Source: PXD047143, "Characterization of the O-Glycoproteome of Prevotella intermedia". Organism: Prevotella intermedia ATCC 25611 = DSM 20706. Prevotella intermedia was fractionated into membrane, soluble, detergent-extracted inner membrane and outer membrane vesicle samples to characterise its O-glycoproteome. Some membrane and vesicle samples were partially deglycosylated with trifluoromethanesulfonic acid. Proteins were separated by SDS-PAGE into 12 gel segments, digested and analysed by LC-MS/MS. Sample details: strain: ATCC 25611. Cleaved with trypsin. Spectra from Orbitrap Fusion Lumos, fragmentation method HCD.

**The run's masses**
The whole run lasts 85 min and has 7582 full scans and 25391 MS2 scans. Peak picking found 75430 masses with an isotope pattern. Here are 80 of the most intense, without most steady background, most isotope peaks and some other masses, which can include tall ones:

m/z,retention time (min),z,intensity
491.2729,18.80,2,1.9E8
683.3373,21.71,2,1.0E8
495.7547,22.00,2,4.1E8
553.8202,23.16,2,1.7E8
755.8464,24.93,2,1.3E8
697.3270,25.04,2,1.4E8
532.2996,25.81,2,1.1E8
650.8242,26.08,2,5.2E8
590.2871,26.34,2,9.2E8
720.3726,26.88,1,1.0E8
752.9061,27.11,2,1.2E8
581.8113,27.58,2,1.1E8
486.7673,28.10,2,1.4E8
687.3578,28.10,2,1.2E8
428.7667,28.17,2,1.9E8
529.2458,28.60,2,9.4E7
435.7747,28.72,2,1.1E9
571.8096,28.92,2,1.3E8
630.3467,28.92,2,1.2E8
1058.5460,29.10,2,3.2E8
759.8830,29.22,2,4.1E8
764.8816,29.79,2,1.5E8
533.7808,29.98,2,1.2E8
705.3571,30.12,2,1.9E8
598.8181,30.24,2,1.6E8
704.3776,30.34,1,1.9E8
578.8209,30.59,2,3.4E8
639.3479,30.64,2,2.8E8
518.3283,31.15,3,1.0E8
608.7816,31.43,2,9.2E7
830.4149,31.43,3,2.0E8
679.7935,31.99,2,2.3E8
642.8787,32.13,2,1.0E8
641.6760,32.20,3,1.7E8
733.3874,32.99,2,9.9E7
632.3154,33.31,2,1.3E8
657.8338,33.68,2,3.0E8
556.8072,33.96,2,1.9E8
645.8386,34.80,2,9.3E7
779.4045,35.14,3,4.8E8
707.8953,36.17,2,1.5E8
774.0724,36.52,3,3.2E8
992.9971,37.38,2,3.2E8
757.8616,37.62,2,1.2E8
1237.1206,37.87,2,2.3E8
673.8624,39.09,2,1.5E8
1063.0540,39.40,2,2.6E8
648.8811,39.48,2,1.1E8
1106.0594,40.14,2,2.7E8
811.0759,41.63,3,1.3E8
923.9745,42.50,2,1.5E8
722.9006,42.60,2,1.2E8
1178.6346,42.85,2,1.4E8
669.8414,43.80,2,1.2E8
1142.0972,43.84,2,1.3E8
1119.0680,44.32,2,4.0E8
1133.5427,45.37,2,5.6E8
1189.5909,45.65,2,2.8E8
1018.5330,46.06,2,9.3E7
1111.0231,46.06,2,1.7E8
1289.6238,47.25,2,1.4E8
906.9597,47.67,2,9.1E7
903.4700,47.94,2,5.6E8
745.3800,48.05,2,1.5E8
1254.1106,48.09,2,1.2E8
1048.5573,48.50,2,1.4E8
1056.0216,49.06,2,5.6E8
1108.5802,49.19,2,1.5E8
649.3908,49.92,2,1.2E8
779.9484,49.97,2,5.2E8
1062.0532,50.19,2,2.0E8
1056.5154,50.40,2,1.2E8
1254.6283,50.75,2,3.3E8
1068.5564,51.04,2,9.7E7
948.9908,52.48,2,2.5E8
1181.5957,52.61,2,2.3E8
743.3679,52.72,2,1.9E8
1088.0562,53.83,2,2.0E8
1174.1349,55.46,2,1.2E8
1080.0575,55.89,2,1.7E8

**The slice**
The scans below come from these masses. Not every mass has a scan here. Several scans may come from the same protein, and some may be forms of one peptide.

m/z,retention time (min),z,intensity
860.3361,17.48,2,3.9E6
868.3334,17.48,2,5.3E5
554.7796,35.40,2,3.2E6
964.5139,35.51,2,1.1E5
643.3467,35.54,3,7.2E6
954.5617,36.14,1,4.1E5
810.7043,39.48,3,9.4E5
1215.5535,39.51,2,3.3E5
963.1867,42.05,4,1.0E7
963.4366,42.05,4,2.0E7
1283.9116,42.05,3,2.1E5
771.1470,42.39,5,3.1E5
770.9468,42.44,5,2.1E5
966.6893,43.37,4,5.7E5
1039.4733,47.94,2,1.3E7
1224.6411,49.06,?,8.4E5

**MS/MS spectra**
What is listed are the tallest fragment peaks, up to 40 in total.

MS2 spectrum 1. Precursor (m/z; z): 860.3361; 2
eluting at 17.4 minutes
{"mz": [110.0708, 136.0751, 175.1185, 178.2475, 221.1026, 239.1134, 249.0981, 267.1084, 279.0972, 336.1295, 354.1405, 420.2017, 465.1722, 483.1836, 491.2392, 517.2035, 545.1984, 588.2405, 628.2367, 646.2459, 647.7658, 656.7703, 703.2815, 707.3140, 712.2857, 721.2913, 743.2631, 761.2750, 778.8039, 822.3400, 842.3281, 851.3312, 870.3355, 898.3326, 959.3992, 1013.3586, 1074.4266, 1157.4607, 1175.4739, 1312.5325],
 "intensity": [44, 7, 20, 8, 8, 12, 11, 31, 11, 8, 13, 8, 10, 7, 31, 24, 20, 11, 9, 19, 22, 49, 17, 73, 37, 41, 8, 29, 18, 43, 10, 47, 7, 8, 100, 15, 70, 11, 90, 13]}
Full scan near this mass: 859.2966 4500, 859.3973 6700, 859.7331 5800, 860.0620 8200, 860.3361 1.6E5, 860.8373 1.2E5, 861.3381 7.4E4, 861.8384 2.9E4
Assigned peaks:
175.1185 → y1 +R
420.2017 → y3 +NM
491.2392 → y4 +A
707.3140 → y6 +SE
822.3400 → y7 +D
959.3992 → y8 +H
1074.4266 → y9 +D
1175.4739 → y10 +T
588.2405 → y10 2+
1312.5325 → y11 +H
656.7703 → y11 2+
721.2913 → y12 2+ +E
778.8039 → y13 2+ +D
279.0972 → b2 +YD
545.1984 → b4 +EH
646.2459 → b5 +T
761.2750 → b6 +D
898.3326 → b7 +H
1013.3586 → b8 +D
1157.4607 → y10-H2O
647.7658 → y11-H2O 2+
712.2857 → y12-H2O 2+
628.2367 → b5-H2O
743.2631 → b6-H2O
517.2035 → a4
870.3355 → a7
851.3312 → precursor-H2O 2+
221.1026 → int(HT-H2O)
239.1134 → int(HT)
249.0981 → int(EH-H2O)
267.1084 → int(EH)
336.1295 → int(HTD-H2O)
354.1405 → int(HTD)
483.1836 → int(DEHT)
110.0708 → H immonium
136.0751 → Y immonium
Peptide: YDEHTDHDSEANMR [99%]

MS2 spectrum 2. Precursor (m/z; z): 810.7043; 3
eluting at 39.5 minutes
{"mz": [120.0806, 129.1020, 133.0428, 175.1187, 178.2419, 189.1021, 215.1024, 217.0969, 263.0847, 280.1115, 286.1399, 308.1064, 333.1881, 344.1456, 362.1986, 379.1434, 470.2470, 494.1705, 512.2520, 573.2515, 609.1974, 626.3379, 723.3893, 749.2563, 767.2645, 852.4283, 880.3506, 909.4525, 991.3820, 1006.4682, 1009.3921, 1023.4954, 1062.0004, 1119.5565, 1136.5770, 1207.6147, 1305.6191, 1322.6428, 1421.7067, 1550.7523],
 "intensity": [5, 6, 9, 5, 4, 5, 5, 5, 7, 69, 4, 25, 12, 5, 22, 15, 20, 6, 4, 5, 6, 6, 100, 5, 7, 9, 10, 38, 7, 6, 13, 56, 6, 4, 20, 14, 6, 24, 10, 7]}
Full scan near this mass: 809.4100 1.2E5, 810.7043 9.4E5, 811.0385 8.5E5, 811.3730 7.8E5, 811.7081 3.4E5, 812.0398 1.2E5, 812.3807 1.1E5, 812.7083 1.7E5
Assigned peaks:
175.1187 → y1 +R
333.1881 → y3 +SA
470.2470 → y4 +H
626.3379 → y6 +GV
723.3893 → y7 +P
362.1986 → y7 2+
852.4283 → y8 +E
909.4525 → y9 +G
1023.4954 → y10 +N
512.2520 → y10 2+
1136.5770 → y11 +L
1207.6147 → y12 +A
1322.6428 → y13 +D
1421.7067 → y14 +V
1550.7523 → y15 +E
1062.0004 → y21 2+
308.1064 → b2 +C(+57.02)F
379.1434 → b3 +A
494.1705 → b4 +D
609.1974 → b5 +D
767.2645 → b7 +TG
880.3506 → b8 +L
1009.3921 → b9 +E
1006.4682 → y10-NH3
1119.5565 → y11-NH3
1305.6191 → y13-NH3
749.2563 → b7-H2O
991.3820 → b9-H2O
133.0428 → a1
280.1115 → a2
215.1024 → int(VD)
286.1399 → int(VDA)
344.1456 → int(EVD)
120.0806 → F immonium
Peptide: C(+57.02)FADDTGLEVDALNGEPGVHSAR [99%]

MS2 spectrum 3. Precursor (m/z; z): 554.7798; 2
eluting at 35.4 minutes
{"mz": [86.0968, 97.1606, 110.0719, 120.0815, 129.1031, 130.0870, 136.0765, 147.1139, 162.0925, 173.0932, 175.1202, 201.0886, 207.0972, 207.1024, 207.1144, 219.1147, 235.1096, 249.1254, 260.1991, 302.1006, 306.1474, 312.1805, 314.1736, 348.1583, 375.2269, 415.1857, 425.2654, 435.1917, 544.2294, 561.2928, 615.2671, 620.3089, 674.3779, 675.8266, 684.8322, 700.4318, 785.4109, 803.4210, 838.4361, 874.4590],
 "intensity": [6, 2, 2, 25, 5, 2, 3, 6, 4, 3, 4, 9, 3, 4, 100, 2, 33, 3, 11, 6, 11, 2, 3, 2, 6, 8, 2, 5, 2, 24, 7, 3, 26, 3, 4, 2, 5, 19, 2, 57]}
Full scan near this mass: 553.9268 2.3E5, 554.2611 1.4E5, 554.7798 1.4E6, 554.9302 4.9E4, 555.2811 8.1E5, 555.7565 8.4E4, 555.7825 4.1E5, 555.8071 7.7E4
Assigned peaks:
147.1139 → y1 +K
260.1991 → y2 +I
375.2269 → y3 +D
561.2928 → y5 +GE
674.3779 → y6 +L
803.4210 → y7 +E
874.4590 → y8 +A
235.1096 → b2 +SF
306.1474 → b3 +A
435.1917 → b4 +E
129.1031 → y1-H2O
130.0870 → y1-NH3
785.4109 → y7-H2O
207.1144 → a2
173.0932 → int(AE-CO)
201.0886 → int(AE)
219.1147 → int(FA)
302.1006 → int(GED)
314.1736 → int(AEL)
348.1583 → int(FAE)
415.1857 → int(LGED)
86.0968 → L/I immonium
120.0815 → F immonium
Peptide: SFAELGEDIK [99%]

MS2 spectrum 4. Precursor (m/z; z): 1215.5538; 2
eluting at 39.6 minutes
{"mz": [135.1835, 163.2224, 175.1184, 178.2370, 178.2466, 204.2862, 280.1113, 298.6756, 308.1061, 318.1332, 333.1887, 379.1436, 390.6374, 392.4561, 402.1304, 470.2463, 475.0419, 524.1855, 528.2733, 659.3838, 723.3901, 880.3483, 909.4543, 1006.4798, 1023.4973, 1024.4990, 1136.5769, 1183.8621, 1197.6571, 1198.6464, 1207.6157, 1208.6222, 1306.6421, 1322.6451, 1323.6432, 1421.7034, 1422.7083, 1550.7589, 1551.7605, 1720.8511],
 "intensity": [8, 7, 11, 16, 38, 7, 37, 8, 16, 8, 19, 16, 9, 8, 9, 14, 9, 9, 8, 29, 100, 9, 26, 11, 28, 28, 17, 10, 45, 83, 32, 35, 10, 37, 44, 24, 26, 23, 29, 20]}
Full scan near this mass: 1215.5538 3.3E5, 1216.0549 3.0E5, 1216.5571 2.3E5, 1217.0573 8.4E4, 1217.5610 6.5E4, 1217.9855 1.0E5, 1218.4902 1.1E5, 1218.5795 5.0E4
The same neutral mass as scan 2, at another charge and at about the same time. The peaks in common include that scan's y7, y9, y10, y11, y12, y13, y14 and y15.
Assigned peaks:
175.1184 → y1 +R
333.1887 → y3 +SA
470.2463 → y4 +H
723.3901 → y7 +PGV
909.4543 → y9 +GE
1023.4973 → y10 +N
1136.5769 → y11 +L
1207.6157 → y12 +A
1322.6451 → y13 +D
1421.7034 → y14 +V
1550.7589 → y15 +E
1720.8511 → y17 +GL
308.1061 → b2 +C(+57.02)F
379.1436 → b3 +A
880.3483 → b8
280.1113 → a2
1024.4990 → y10 iso1
1208.6222 → y12 iso1
1323.6432 → y13 iso1
1422.7083 → y14 iso1
1551.7605 → y15 iso1
Peptide: C(+57.02)FADDTGLEVDALNGEPGVHSAR [99%]

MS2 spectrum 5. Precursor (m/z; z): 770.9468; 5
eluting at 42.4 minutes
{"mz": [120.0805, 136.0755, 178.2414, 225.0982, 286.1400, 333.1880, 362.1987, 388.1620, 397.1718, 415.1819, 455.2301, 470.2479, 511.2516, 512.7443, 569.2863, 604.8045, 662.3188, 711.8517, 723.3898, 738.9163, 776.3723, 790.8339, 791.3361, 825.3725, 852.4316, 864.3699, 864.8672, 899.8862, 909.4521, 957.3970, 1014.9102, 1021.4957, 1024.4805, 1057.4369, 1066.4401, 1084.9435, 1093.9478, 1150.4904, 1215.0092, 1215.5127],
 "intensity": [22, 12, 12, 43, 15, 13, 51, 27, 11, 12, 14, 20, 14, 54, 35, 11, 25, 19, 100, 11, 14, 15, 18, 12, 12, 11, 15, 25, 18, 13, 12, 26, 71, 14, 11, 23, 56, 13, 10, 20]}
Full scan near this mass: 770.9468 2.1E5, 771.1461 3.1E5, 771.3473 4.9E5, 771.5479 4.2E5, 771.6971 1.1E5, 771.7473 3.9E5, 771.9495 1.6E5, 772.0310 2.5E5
Against scan 4, the neutral mass is about 1420.60 Da heavier. The peaks in common include that scan's y3, y4, y7 and y9.
Assigned peaks:
333.1880 → y3 +SAR
470.2479 → y4 +H
723.3898 → y7 +PGV
362.1987 → y7 2+
852.4316 → y8 +E
909.4521 → y9 +G
455.2301 → y9 2+
1024.4805 → y10 +N(+0.98)
512.7443 → y10 2+
569.2863 → y11 2+ +L
604.8045 → y12 2+ +A
662.3188 → y13 2+ +D
711.8517 → y14 2+ +V
776.3723 → y15 2+ +E
225.0982 → b2 +SH
388.1620 → b3 +Y
790.8339 → b12 2+
864.3699 → b13 2+ +F
899.8862 → b14 2+ +A
957.3970 → b15 2+ +D
1014.9102 → b16 2+ +D
1093.9478 → b18 2+ +TG
1150.4904 → b19 2+ +L
1215.0092 → b20 2+ +E
1084.9435 → b18-H2O 2+
286.1400 → int(VDA)
415.1819 → int(EVDA)
120.0805 → F immonium
136.0755 → Y immonium
791.3361 → b12 2+ iso1
864.8672 → b13 2+ iso1
1215.5127 → b20 2+ iso1
Peptide: SHYIYDNYHLNC(+57.02)FADDTGLEVDALN(+0.98)GEPGVHSAR [99%]

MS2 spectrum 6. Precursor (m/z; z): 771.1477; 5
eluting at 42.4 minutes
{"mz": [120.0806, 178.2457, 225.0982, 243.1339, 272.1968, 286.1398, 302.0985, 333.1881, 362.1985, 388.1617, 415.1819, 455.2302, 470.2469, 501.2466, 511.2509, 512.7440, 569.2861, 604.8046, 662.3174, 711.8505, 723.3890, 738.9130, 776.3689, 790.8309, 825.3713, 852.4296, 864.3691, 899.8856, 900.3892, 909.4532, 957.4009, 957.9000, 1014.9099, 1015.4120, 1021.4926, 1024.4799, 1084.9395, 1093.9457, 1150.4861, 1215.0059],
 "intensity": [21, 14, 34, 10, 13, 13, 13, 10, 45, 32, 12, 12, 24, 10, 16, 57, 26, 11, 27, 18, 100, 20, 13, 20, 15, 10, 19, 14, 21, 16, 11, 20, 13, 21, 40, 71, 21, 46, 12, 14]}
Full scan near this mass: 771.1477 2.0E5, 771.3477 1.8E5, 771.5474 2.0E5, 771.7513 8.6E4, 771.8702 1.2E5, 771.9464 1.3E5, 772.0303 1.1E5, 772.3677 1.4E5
Assigned peaks:
333.1881 → y3 +SAR
470.2469 → y4 +H
723.3890 → y7 +PGV
362.1985 → y7 2+
852.4296 → y8 +E
909.4532 → y9 +G
455.2302 → y9 2+
1024.4799 → y10 +N(+0.98)
512.7440 → y10 2+
569.2861 → y11 2+ +L
604.8046 → y12 2+ +A
662.3174 → y13 2+ +D
711.8505 → y14 2+ +V
776.3689 → y15 2+ +E
225.0982 → b2 +SH
388.1617 → b3 +Y
501.2466 → b4 +I
790.8309 → b12 2+
864.3691 → b13 2+ +F
899.8856 → b14 2+ +A
957.4009 → b15 2+ +D
1014.9099 → b16 2+ +D
1093.9457 → b18 2+ +TG
1150.4861 → b19 2+ +L
1215.0059 → b20 2+ +E
1084.9395 → b18-H2O 2+
243.1339 → int(LE)
286.1398 → int(VDA)
302.0985 → int(ADD)
415.1819 → int(EVDA)
120.0806 → F immonium
900.3892 → b14 2+ iso1
957.9000 → b15 2+ iso1
1015.4120 → b16 2+ iso1
Peptide: SHYIYDNYHLNC(+57.02)FADDTGLEVDALN(+0.98)GEPGVHSAR isolated at M+1 [90%]

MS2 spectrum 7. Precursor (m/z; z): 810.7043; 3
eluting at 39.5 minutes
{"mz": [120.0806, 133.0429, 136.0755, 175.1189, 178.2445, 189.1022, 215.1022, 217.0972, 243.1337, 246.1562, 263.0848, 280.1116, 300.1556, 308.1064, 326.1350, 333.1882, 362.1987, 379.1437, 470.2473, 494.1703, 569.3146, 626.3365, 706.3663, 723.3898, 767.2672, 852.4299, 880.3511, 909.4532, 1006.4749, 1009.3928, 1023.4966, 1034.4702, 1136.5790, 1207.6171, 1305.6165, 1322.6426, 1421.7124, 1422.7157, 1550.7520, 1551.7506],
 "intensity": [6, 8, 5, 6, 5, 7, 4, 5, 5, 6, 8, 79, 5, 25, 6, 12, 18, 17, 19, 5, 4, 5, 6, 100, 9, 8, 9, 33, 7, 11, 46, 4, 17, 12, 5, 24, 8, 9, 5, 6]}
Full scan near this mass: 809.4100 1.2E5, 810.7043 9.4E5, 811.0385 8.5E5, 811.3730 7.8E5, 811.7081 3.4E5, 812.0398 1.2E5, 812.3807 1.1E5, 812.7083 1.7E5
The same precursor as scan 2 and at about the same time. Recurring here: scan 2's y8, y9, y10, y11, y12, y13, y14 and y15.
Assigned peaks:
175.1189 → y1 +R
246.1562 → y2 +A
333.1882 → y3 +S
470.2473 → y4 +H
569.3146 → y5 +V
626.3365 → y6 +G
723.3898 → y7 +P
362.1987 → y7 2+
852.4299 → y8 +E
909.4532 → y9 +G
1023.4966 → y10 +N
1136.5790 → y11 +L
1207.6171 → y12 +A
1322.6426 → y13 +D
1421.7124 → y14 +V
1550.7520 → y15 +E
308.1064 → b2 +C(+57.02)F
379.1437 → b3 +A
494.1703 → b4 +D
767.2672 → b7 +DTG
880.3511 → b8 +L
1009.3928 → b9 +E
706.3663 → y7-NH3
1006.4749 → y10-NH3
1305.6165 → y13-NH3
133.0429 → a1
280.1116 → a2
215.1022 → int(VD)
243.1337 → int(LE)
300.1556 → int(GLE)
120.0806 → F immonium
1422.7157 → y14 iso1
1551.7506 → y15 iso1
Peptide: C(+57.02)FADDTGLEVDALNGEPGVHSAR [99%]

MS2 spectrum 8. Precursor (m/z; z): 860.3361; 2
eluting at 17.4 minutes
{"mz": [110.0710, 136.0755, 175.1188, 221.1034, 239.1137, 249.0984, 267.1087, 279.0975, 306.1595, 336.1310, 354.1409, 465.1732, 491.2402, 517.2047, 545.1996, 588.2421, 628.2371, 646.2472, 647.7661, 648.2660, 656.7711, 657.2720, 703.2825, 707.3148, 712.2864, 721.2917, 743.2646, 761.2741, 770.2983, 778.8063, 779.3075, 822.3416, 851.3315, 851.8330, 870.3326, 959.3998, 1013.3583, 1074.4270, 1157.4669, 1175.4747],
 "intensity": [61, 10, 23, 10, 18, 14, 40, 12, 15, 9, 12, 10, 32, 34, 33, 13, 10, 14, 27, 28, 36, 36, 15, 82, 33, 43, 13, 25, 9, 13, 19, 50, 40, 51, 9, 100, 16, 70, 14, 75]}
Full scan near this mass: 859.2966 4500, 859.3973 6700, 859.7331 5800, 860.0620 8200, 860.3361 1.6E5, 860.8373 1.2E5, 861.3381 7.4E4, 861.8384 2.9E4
The same precursor as scan 1 and at about the same time. Shared peaks include scan 1's y7, y8, y9, y10, y10 2+, y11 2+, y12 2+ and y13 2+.
Assigned peaks:
175.1188 → y1 +R
306.1595 → y2 +M
491.2402 → y4 +AN
707.3148 → y6 +SE
822.3416 → y7 +D
959.3998 → y8 +H
1074.4270 → y9 +D
1175.4747 → y10 +T
588.2421 → y10 2+
656.7711 → y11 2+ +H
721.2917 → y12 2+ +E
778.8063 → y13 2+ +D
279.0975 → b2 +YD
545.1996 → b4 +EH
646.2472 → b5 +T
761.2741 → b6 +D
1013.3583 → b8 +HD
1157.4669 → y10-H2O
647.7661 → y11-H2O 2+
712.2864 → y12-H2O 2+
770.2983 → y13-NH3 2+
628.2371 → b5-H2O
743.2646 → b6-H2O
517.2047 → a4
851.3315 → precursor-H2O 2+
221.1034 → int(HT-H2O)
239.1137 → int(HT)
249.0984 → int(EH-H2O)
267.1087 → int(EH)
336.1310 → int(HTD-H2O)
354.1409 → int(HTD)
110.0710 → H immonium
136.0755 → Y immonium
648.2660 → y11-H2O 2+ iso1
657.2720 → y11 2+ iso1
779.3075 → y13 2+ iso1
851.8330 → precursor-H2O 2+ iso1
Peptide: YDEHTDHDSEANMR [99%]

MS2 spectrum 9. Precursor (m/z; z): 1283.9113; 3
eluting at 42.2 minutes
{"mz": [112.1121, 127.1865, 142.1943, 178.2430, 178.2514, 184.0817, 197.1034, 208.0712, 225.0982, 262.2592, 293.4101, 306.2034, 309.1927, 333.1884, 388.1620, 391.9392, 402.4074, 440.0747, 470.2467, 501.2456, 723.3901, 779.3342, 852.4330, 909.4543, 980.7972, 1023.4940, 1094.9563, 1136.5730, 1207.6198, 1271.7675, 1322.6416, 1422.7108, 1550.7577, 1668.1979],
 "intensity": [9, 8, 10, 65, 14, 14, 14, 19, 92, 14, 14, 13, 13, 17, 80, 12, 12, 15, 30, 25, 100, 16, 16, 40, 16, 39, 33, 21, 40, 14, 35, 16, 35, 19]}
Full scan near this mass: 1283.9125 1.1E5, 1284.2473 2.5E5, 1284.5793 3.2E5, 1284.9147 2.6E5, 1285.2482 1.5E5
Relative to scan 5, the neutral mass is about 0.99 Da lighter. Recurring here: scan 5's b2, b3, y3, y4, y7, y8 and y9. Moved by the same mass: scan 5's y10 to 1023.4940.
Assigned peaks:
333.1884 → y3 +SAR
470.2467 → y4 +H
723.3901 → y7 +PGV
852.4330 → y8 +E
909.4543 → y9 +G
1023.4940 → y10 +N
1136.5730 → y11 +L
1207.6198 → y12 +A
1322.6416 → y13 +D
1550.7577 → y15 +EV
225.0982 → b2 +SH
388.1620 → b3 +Y
501.2456 → b4 +I
779.3342 → b6 +YD
197.1034 → a2
Peptide: SHYIYDNYHLNC(+57.02)FADDTGLEVDALNGEPGVHSAR [90%]

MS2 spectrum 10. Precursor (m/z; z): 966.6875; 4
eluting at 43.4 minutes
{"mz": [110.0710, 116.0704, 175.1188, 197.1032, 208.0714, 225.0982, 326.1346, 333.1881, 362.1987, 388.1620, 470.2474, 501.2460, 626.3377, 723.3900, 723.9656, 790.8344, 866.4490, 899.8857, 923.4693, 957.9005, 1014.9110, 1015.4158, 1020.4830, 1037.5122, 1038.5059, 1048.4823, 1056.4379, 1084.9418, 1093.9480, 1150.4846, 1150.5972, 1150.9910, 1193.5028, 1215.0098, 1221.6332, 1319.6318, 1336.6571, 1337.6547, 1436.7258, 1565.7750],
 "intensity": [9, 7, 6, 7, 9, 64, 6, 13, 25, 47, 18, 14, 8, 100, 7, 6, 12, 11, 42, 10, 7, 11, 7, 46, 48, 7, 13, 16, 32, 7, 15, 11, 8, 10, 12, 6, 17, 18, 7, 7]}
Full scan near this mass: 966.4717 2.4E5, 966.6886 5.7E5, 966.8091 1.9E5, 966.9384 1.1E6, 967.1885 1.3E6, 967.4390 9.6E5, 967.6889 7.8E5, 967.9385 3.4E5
Against scan 9, the neutral mass is about 14.01 Da heavier. Shared peaks include scan 9's b2, b3, b4, y3, y4 and y7. Moved by the same mass: scan 9's y8 to 866.4490, y9 to 923.4693, y10 to 1037.5122, y11 to 1150.5972, y12 to 1221.6332.
Assigned peaks:
175.1188 → y1 +R
333.1881 → y3 +SA
470.2474 → y4 +H
626.3377 → y6 +GV
723.3900 → y7 +P
362.1987 → y7 2+
866.4490 → y8 +E(+14.02)
923.4693 → y9 +G
1037.5122 → y10 +N
1150.5972 → y11 +L
1221.6332 → y12 +A
1336.6571 → y13 +D
225.0982 → b2 +SH
388.1620 → b3 +Y
501.2460 → b4 +I
1056.4379 → b8
1193.5028 → b9 +H
790.8344 → b12 2+ +LNC(+57.02)
899.8857 → b14 2+ +FA
1014.9110 → b16 2+ +DD
1093.9480 → b18 2+ +TG
1150.4846 → b19 2+ +L
1215.0098 → b20 2+ +E
1020.4830 → y10-NH3
1319.6318 → y13-NH3
1084.9418 → b18-H2O 2+
197.1032 → a2
110.0710 → H immonium
1015.4158 → b16 2+ iso1
1150.9910 → b19 2+ iso1
1337.6547 → y13 iso1
Peptide: SHYIYDNYHLNC(+57.02)FADDTGLEVDALNGE(+14.02)PGVHSAR [90%]

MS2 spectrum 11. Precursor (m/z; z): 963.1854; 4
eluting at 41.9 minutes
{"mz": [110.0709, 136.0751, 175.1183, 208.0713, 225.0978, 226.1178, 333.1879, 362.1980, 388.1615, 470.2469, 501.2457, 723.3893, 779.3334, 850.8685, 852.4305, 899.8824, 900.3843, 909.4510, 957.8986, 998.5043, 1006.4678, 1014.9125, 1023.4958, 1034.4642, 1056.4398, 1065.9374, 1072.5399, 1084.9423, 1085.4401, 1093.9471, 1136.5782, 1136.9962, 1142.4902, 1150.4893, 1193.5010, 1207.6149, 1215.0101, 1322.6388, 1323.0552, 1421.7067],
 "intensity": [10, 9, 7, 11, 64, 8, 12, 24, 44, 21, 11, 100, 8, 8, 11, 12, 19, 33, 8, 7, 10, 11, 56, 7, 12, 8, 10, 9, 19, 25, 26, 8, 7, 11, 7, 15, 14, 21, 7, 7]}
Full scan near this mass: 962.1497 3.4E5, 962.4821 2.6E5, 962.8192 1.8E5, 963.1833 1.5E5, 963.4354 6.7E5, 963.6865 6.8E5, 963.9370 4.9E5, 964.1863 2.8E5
The same neutral mass as scan 9, in a different charge state and at about the same time. Recurring here: scan 9's y4, y7, y8, y9, y10, y11, y12 and y13.
Assigned peaks:
175.1183 → y1 +R
333.1879 → y3 +SA
470.2469 → y4 +H
723.3893 → y7 +PGV
362.1980 → y7 2+
852.4305 → y8 +E
909.4510 → y9 +G
1023.4958 → y10 +N
1136.5782 → y11 +L
1207.6149 → y12 +A
1322.6388 → y13 +D
1421.7067 → y14 +V
225.0978 → b2 +SH
388.1615 → b3 +Y
501.2457 → b4 +I
779.3334 → b6 +YD
1056.4398 → b8 +NY
1193.5010 → b9 +H
899.8824 → b14 2+
1014.9125 → b16 2+ +DD
1093.9471 → b18 2+ +TG
1150.4893 → b19 2+ +L
1215.0101 → b20 2+ +E
1006.4678 → y10-NH3
1084.9423 → b18-H2O 2+
1085.4401 → b18-NH3 2+
110.0709 → H immonium
136.0751 → Y immonium
900.3843 → b14 2+ iso1
Peptide: SHYIYDNYHLNC(+57.02)FADDTGLEVDALNGEPGVHSAR [99%]

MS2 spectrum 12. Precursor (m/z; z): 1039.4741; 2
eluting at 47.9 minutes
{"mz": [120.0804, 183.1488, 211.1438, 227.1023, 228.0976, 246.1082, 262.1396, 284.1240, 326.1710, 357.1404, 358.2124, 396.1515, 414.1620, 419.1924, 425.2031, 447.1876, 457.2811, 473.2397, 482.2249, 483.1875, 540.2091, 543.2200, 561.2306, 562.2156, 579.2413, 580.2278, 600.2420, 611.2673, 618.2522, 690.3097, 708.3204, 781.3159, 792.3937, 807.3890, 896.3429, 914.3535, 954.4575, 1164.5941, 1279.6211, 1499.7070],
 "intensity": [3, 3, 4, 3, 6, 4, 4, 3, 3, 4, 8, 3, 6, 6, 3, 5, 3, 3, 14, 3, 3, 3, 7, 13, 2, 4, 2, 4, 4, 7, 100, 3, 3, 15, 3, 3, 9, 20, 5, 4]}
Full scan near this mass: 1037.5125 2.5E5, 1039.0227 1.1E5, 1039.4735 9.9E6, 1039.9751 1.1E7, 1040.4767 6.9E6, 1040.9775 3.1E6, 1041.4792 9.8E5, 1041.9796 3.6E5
Assigned peaks:
262.1396 → y2 +DK
425.2031 → y3 +Y
482.2249 → y4 +G
611.2673 → y5 +E
708.3204 → y6 +P
807.3890 → y7 +V
954.4575 → y8 +F
1164.5941 → y10 +PI
1279.6211 → y11 +D
1499.7070 → y13 +GY
246.1082 → b3 +SGT
579.2413 → b6 +EGF
914.3535 → b9 +GYD
690.3097 → y6-H2O
228.0976 → b3-H2O
357.1404 → b4-H2O
414.1620 → b5-H2O
561.2306 → b6-H2O
618.2522 → b7-H2O
781.3159 → b8-H2O
896.3429 → b9-H2O
183.1488 → int(PI-CO)
211.1438 → int(PI)
227.1023 → int(PE)
284.1240 → int(PEG)
326.1710 → int(DPI)
358.2124 → int(PIF)
447.1876 → int(PEGY)
457.2811 → int(PIFV)
473.2397 → int(DPIF)
483.1875 → int(FGYD)
562.2156 → int(PEGYD)
120.0804 → F immonium
Peptide: SGTEGFGYDPIFVPEGYDK [99%]

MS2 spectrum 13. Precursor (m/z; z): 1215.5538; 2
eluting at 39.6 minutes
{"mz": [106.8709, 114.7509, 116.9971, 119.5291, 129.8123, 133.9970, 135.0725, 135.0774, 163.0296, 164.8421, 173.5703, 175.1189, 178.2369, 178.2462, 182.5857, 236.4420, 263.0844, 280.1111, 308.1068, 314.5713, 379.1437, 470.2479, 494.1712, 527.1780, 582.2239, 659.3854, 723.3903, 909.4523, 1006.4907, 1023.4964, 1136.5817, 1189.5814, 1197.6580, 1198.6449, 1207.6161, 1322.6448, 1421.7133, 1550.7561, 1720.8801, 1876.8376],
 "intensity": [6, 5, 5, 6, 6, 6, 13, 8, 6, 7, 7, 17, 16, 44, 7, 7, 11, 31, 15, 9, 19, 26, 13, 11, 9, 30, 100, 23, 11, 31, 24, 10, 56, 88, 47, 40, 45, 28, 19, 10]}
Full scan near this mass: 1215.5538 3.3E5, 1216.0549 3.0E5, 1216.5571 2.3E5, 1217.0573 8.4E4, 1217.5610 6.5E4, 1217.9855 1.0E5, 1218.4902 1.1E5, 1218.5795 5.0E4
Same precursor as scan 4 and at about the same time. Shared peaks include that scan's y7, y9, y10, y11, y12, y13, y14 and y15.
Assigned peaks:
175.1189 → y1 +R
470.2479 → y4 +HSA
723.3903 → y7 +PGV
909.4523 → y9 +GE
1023.4964 → y10 +N
1136.5817 → y11 +L
1207.6161 → y12 +A
1322.6448 → y13 +D
1421.7133 → y14 +V
1550.7561 → y15 +E
308.1068 → b2 +C(+57.02)F
379.1437 → b3 +A
494.1712 → b4 +D
280.1111 → a2
Peptide: C(+57.02)FADDTGLEVDALNGEPGVHSAR [99%]

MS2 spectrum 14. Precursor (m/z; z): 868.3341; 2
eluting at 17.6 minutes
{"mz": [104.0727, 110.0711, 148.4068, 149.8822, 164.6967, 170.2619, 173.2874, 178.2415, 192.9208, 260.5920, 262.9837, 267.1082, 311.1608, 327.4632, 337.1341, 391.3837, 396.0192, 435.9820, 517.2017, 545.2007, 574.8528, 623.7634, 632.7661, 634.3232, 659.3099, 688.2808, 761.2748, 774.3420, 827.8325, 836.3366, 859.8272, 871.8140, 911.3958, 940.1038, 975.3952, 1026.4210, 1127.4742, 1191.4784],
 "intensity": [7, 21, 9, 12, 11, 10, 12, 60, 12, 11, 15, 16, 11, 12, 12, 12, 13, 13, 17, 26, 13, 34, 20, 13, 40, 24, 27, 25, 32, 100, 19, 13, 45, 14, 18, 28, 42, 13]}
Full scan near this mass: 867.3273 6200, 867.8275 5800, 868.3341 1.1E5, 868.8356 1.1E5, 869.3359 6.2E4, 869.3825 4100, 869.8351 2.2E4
Compared with scan 1, this peptide measures about 16.00 Da heavier. Recurring here: that scan's b4 and b6. Moved by the same mass: scan 1's y8 to 975.3952, y10 to 1191.4784.
Assigned peaks:
975.3952 → y8
1191.4784 → y10 +TD
545.2007 → b4
761.2748 → b6 +TD
659.3099 → y6-CH4SO
774.3420 → y7-CH4SO
911.3958 → y8-CH4SO
1026.4210 → y9-CH4SO
1127.4742 → y10-CH4SO
517.2017 → a4
836.3366 → precursor-CH4SO 2+
859.8272 → precursor-NH3 2+
110.0711 → H immonium
Peptide: YDEHTDHDSEANM(+15.99)R [60%]; alternatively something else [40%]

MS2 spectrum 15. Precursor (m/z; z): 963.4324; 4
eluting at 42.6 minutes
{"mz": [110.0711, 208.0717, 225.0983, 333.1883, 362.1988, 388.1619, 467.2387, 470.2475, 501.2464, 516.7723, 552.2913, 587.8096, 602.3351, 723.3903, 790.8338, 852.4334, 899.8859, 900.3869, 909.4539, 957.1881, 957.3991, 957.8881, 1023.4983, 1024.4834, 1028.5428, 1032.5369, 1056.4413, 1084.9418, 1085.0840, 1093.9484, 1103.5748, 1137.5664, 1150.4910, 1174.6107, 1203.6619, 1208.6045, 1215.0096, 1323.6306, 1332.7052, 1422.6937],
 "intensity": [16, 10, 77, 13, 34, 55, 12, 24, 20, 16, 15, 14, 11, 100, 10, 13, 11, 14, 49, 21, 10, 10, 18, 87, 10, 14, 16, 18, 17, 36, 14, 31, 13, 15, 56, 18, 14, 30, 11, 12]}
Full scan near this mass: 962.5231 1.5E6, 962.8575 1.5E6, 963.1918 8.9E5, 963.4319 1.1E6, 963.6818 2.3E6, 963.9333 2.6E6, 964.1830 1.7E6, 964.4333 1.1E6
The same neutral mass as scan 5, at another charge and at about the same time. Shared peaks include scan 5's b20 2+, y3, y4, y7, y7 2+, y8, y9 and y10.
Assigned peaks:
333.1883 → y3 +SAR
470.2475 → y4 +H
723.3903 → y7 +PGV
362.1988 → y7 2+
852.4334 → y8 +E
909.4539 → y9 +G
1024.4834 → y10 +N(+0.98)
1137.5664 → y11 +L
1208.6045 → y12 +A
1323.6306 → y13 +D
1422.6937 → y14 +V
225.0983 → b2 +SH
388.1619 → b3 +Y
501.2464 → b4 +I
1056.4413 → b8
790.8338 → b12 2+
899.8859 → b14 2+ +FA
957.3991 → b15 2+ +D
1093.9484 → b18 2+ +DTG
1150.4910 → b19 2+ +L
1215.0096 → b20 2+ +E
552.2913 → y5-NH3
1084.9418 → b18-H2O 2+
110.0711 → H immonium
900.3869 → b14 2+ iso1
Peptide: SHYIYDNYHLNC(+57.02)FADDTGLEVDALN(+0.98)GEPGVHSAR [98%]

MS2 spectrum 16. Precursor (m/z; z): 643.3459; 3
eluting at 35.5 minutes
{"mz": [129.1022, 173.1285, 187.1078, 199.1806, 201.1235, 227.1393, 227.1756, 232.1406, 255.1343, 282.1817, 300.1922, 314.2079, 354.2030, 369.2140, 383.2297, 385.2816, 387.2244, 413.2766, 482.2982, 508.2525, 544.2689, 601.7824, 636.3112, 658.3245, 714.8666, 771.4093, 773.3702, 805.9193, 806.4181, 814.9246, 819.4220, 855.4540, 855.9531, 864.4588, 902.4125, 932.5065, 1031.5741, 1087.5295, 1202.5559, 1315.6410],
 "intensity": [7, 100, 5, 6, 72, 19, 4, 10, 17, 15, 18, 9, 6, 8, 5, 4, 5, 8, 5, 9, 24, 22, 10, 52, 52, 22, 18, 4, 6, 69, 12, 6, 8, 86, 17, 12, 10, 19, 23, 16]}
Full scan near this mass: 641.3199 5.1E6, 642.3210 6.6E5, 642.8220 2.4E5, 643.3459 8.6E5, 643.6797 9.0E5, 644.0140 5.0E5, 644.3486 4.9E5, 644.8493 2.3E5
Assigned peaks:
232.1406 → y2 +GR
508.2525 → y4 +FE
636.3112 → y5 +Q
773.3702 → y6 +H
902.4125 → y7 +E
1087.5295 → y9 +GK
544.2689 → y9 2+
1202.5559 → y10 +D
601.7824 → y10 2+
1315.6410 → y11 +I
658.3245 → y11 2+
714.8666 → y12 2+ +I
771.4093 → y13 2+ +L
814.9246 → y14 2+ +S
864.4588 → y15 2+ +V
201.1235 → b2 +TV
300.1922 → b3 +V
387.2244 → b4 +S
805.9193 → y14-H2O 2+
806.4181 → y14-NH3 2+
855.4540 → y15-H2O 2+
855.9531 → y15-NH3 2+
282.1817 → b3-H2O
369.2140 → b4-H2O
482.2982 → b5-H2O
173.1285 → a2
187.1078 → int(VS)
199.1806 → int(LI-CO)
227.1756 → int(LI)
314.2079 → int(SLI)
413.2766 → int(VSLI)
Peptide: TVVSLIIDGKEHQFEGR [99%]

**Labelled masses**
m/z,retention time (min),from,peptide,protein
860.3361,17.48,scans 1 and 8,YDEHTDHDSEANMR,dITP/XTP pyrophosphatase (A0A2G8IA84)
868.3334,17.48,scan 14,YDEHTDHDSEANM(+15.99)R (uncertain),"dITP/XTP pyrophosphatase (A0A2G8IA84), if the peptide is right"
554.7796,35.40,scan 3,SFAELGEDIK,dITP/XTP pyrophosphatase (A0A2G8IA84)
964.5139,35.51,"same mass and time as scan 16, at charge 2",TVVSLIIDGKEHQFEGR,dITP/XTP pyrophosphatase (A0A2G8IA84)
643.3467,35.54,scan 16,TVVSLIIDGKEHQFEGR,dITP/XTP pyrophosphatase (A0A2G8IA84)
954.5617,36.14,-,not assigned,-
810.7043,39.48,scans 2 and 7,C(+57.02)FADDTGLEVDALNGEPGVHSAR,dITP/XTP pyrophosphatase (A0A2G8IA84)
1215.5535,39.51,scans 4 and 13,C(+57.02)FADDTGLEVDALNGEPGVHSAR,dITP/XTP pyrophosphatase (A0A2G8IA84)
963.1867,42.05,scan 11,SHYIYDNYHLNC(+57.02)FADDTGLEVDALNGEPGVHSAR,dITP/XTP pyrophosphatase (A0A2G8IA84)
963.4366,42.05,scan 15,SHYIYDNYHLNC(+57.02)FADDTGLEVDALN(+0.98)GEPGVHSAR,dITP/XTP pyrophosphatase (A0A2G8IA84)
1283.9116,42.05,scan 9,SHYIYDNYHLNC(+57.02)FADDTGLEVDALNGEPGVHSAR,dITP/XTP pyrophosphatase (A0A2G8IA84)
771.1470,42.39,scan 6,SHYIYDNYHLNC(+57.02)FADDTGLEVDALN(+0.98)GEPGVHSAR isolated at M+1,dITP/XTP pyrophosphatase (A0A2G8IA84)
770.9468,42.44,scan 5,SHYIYDNYHLNC(+57.02)FADDTGLEVDALN(+0.98)GEPGVHSAR,dITP/XTP pyrophosphatase (A0A2G8IA84)
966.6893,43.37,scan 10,SHYIYDNYHLNC(+57.02)FADDTGLEVDALNGE(+14.02)PGVHSAR,dITP/XTP pyrophosphatase (A0A2G8IA84)
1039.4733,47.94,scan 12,SGTEGFGYDPIFVPEGYDK,dITP/XTP pyrophosphatase (A0A2G8IA84)
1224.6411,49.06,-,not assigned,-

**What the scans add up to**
- Scans 1, 2, 3, 4, 5, 6, 7, 8, 9, 10, 11, 12, 13, 15 and 16: 6 peptides of dITP/XTP pyrophosphatase (CTI18_02915, A0A2G8IA84). These scans cover residues 53-100, 118-134 and 144-172 of its 192 residues. Scan 14 may belong here too.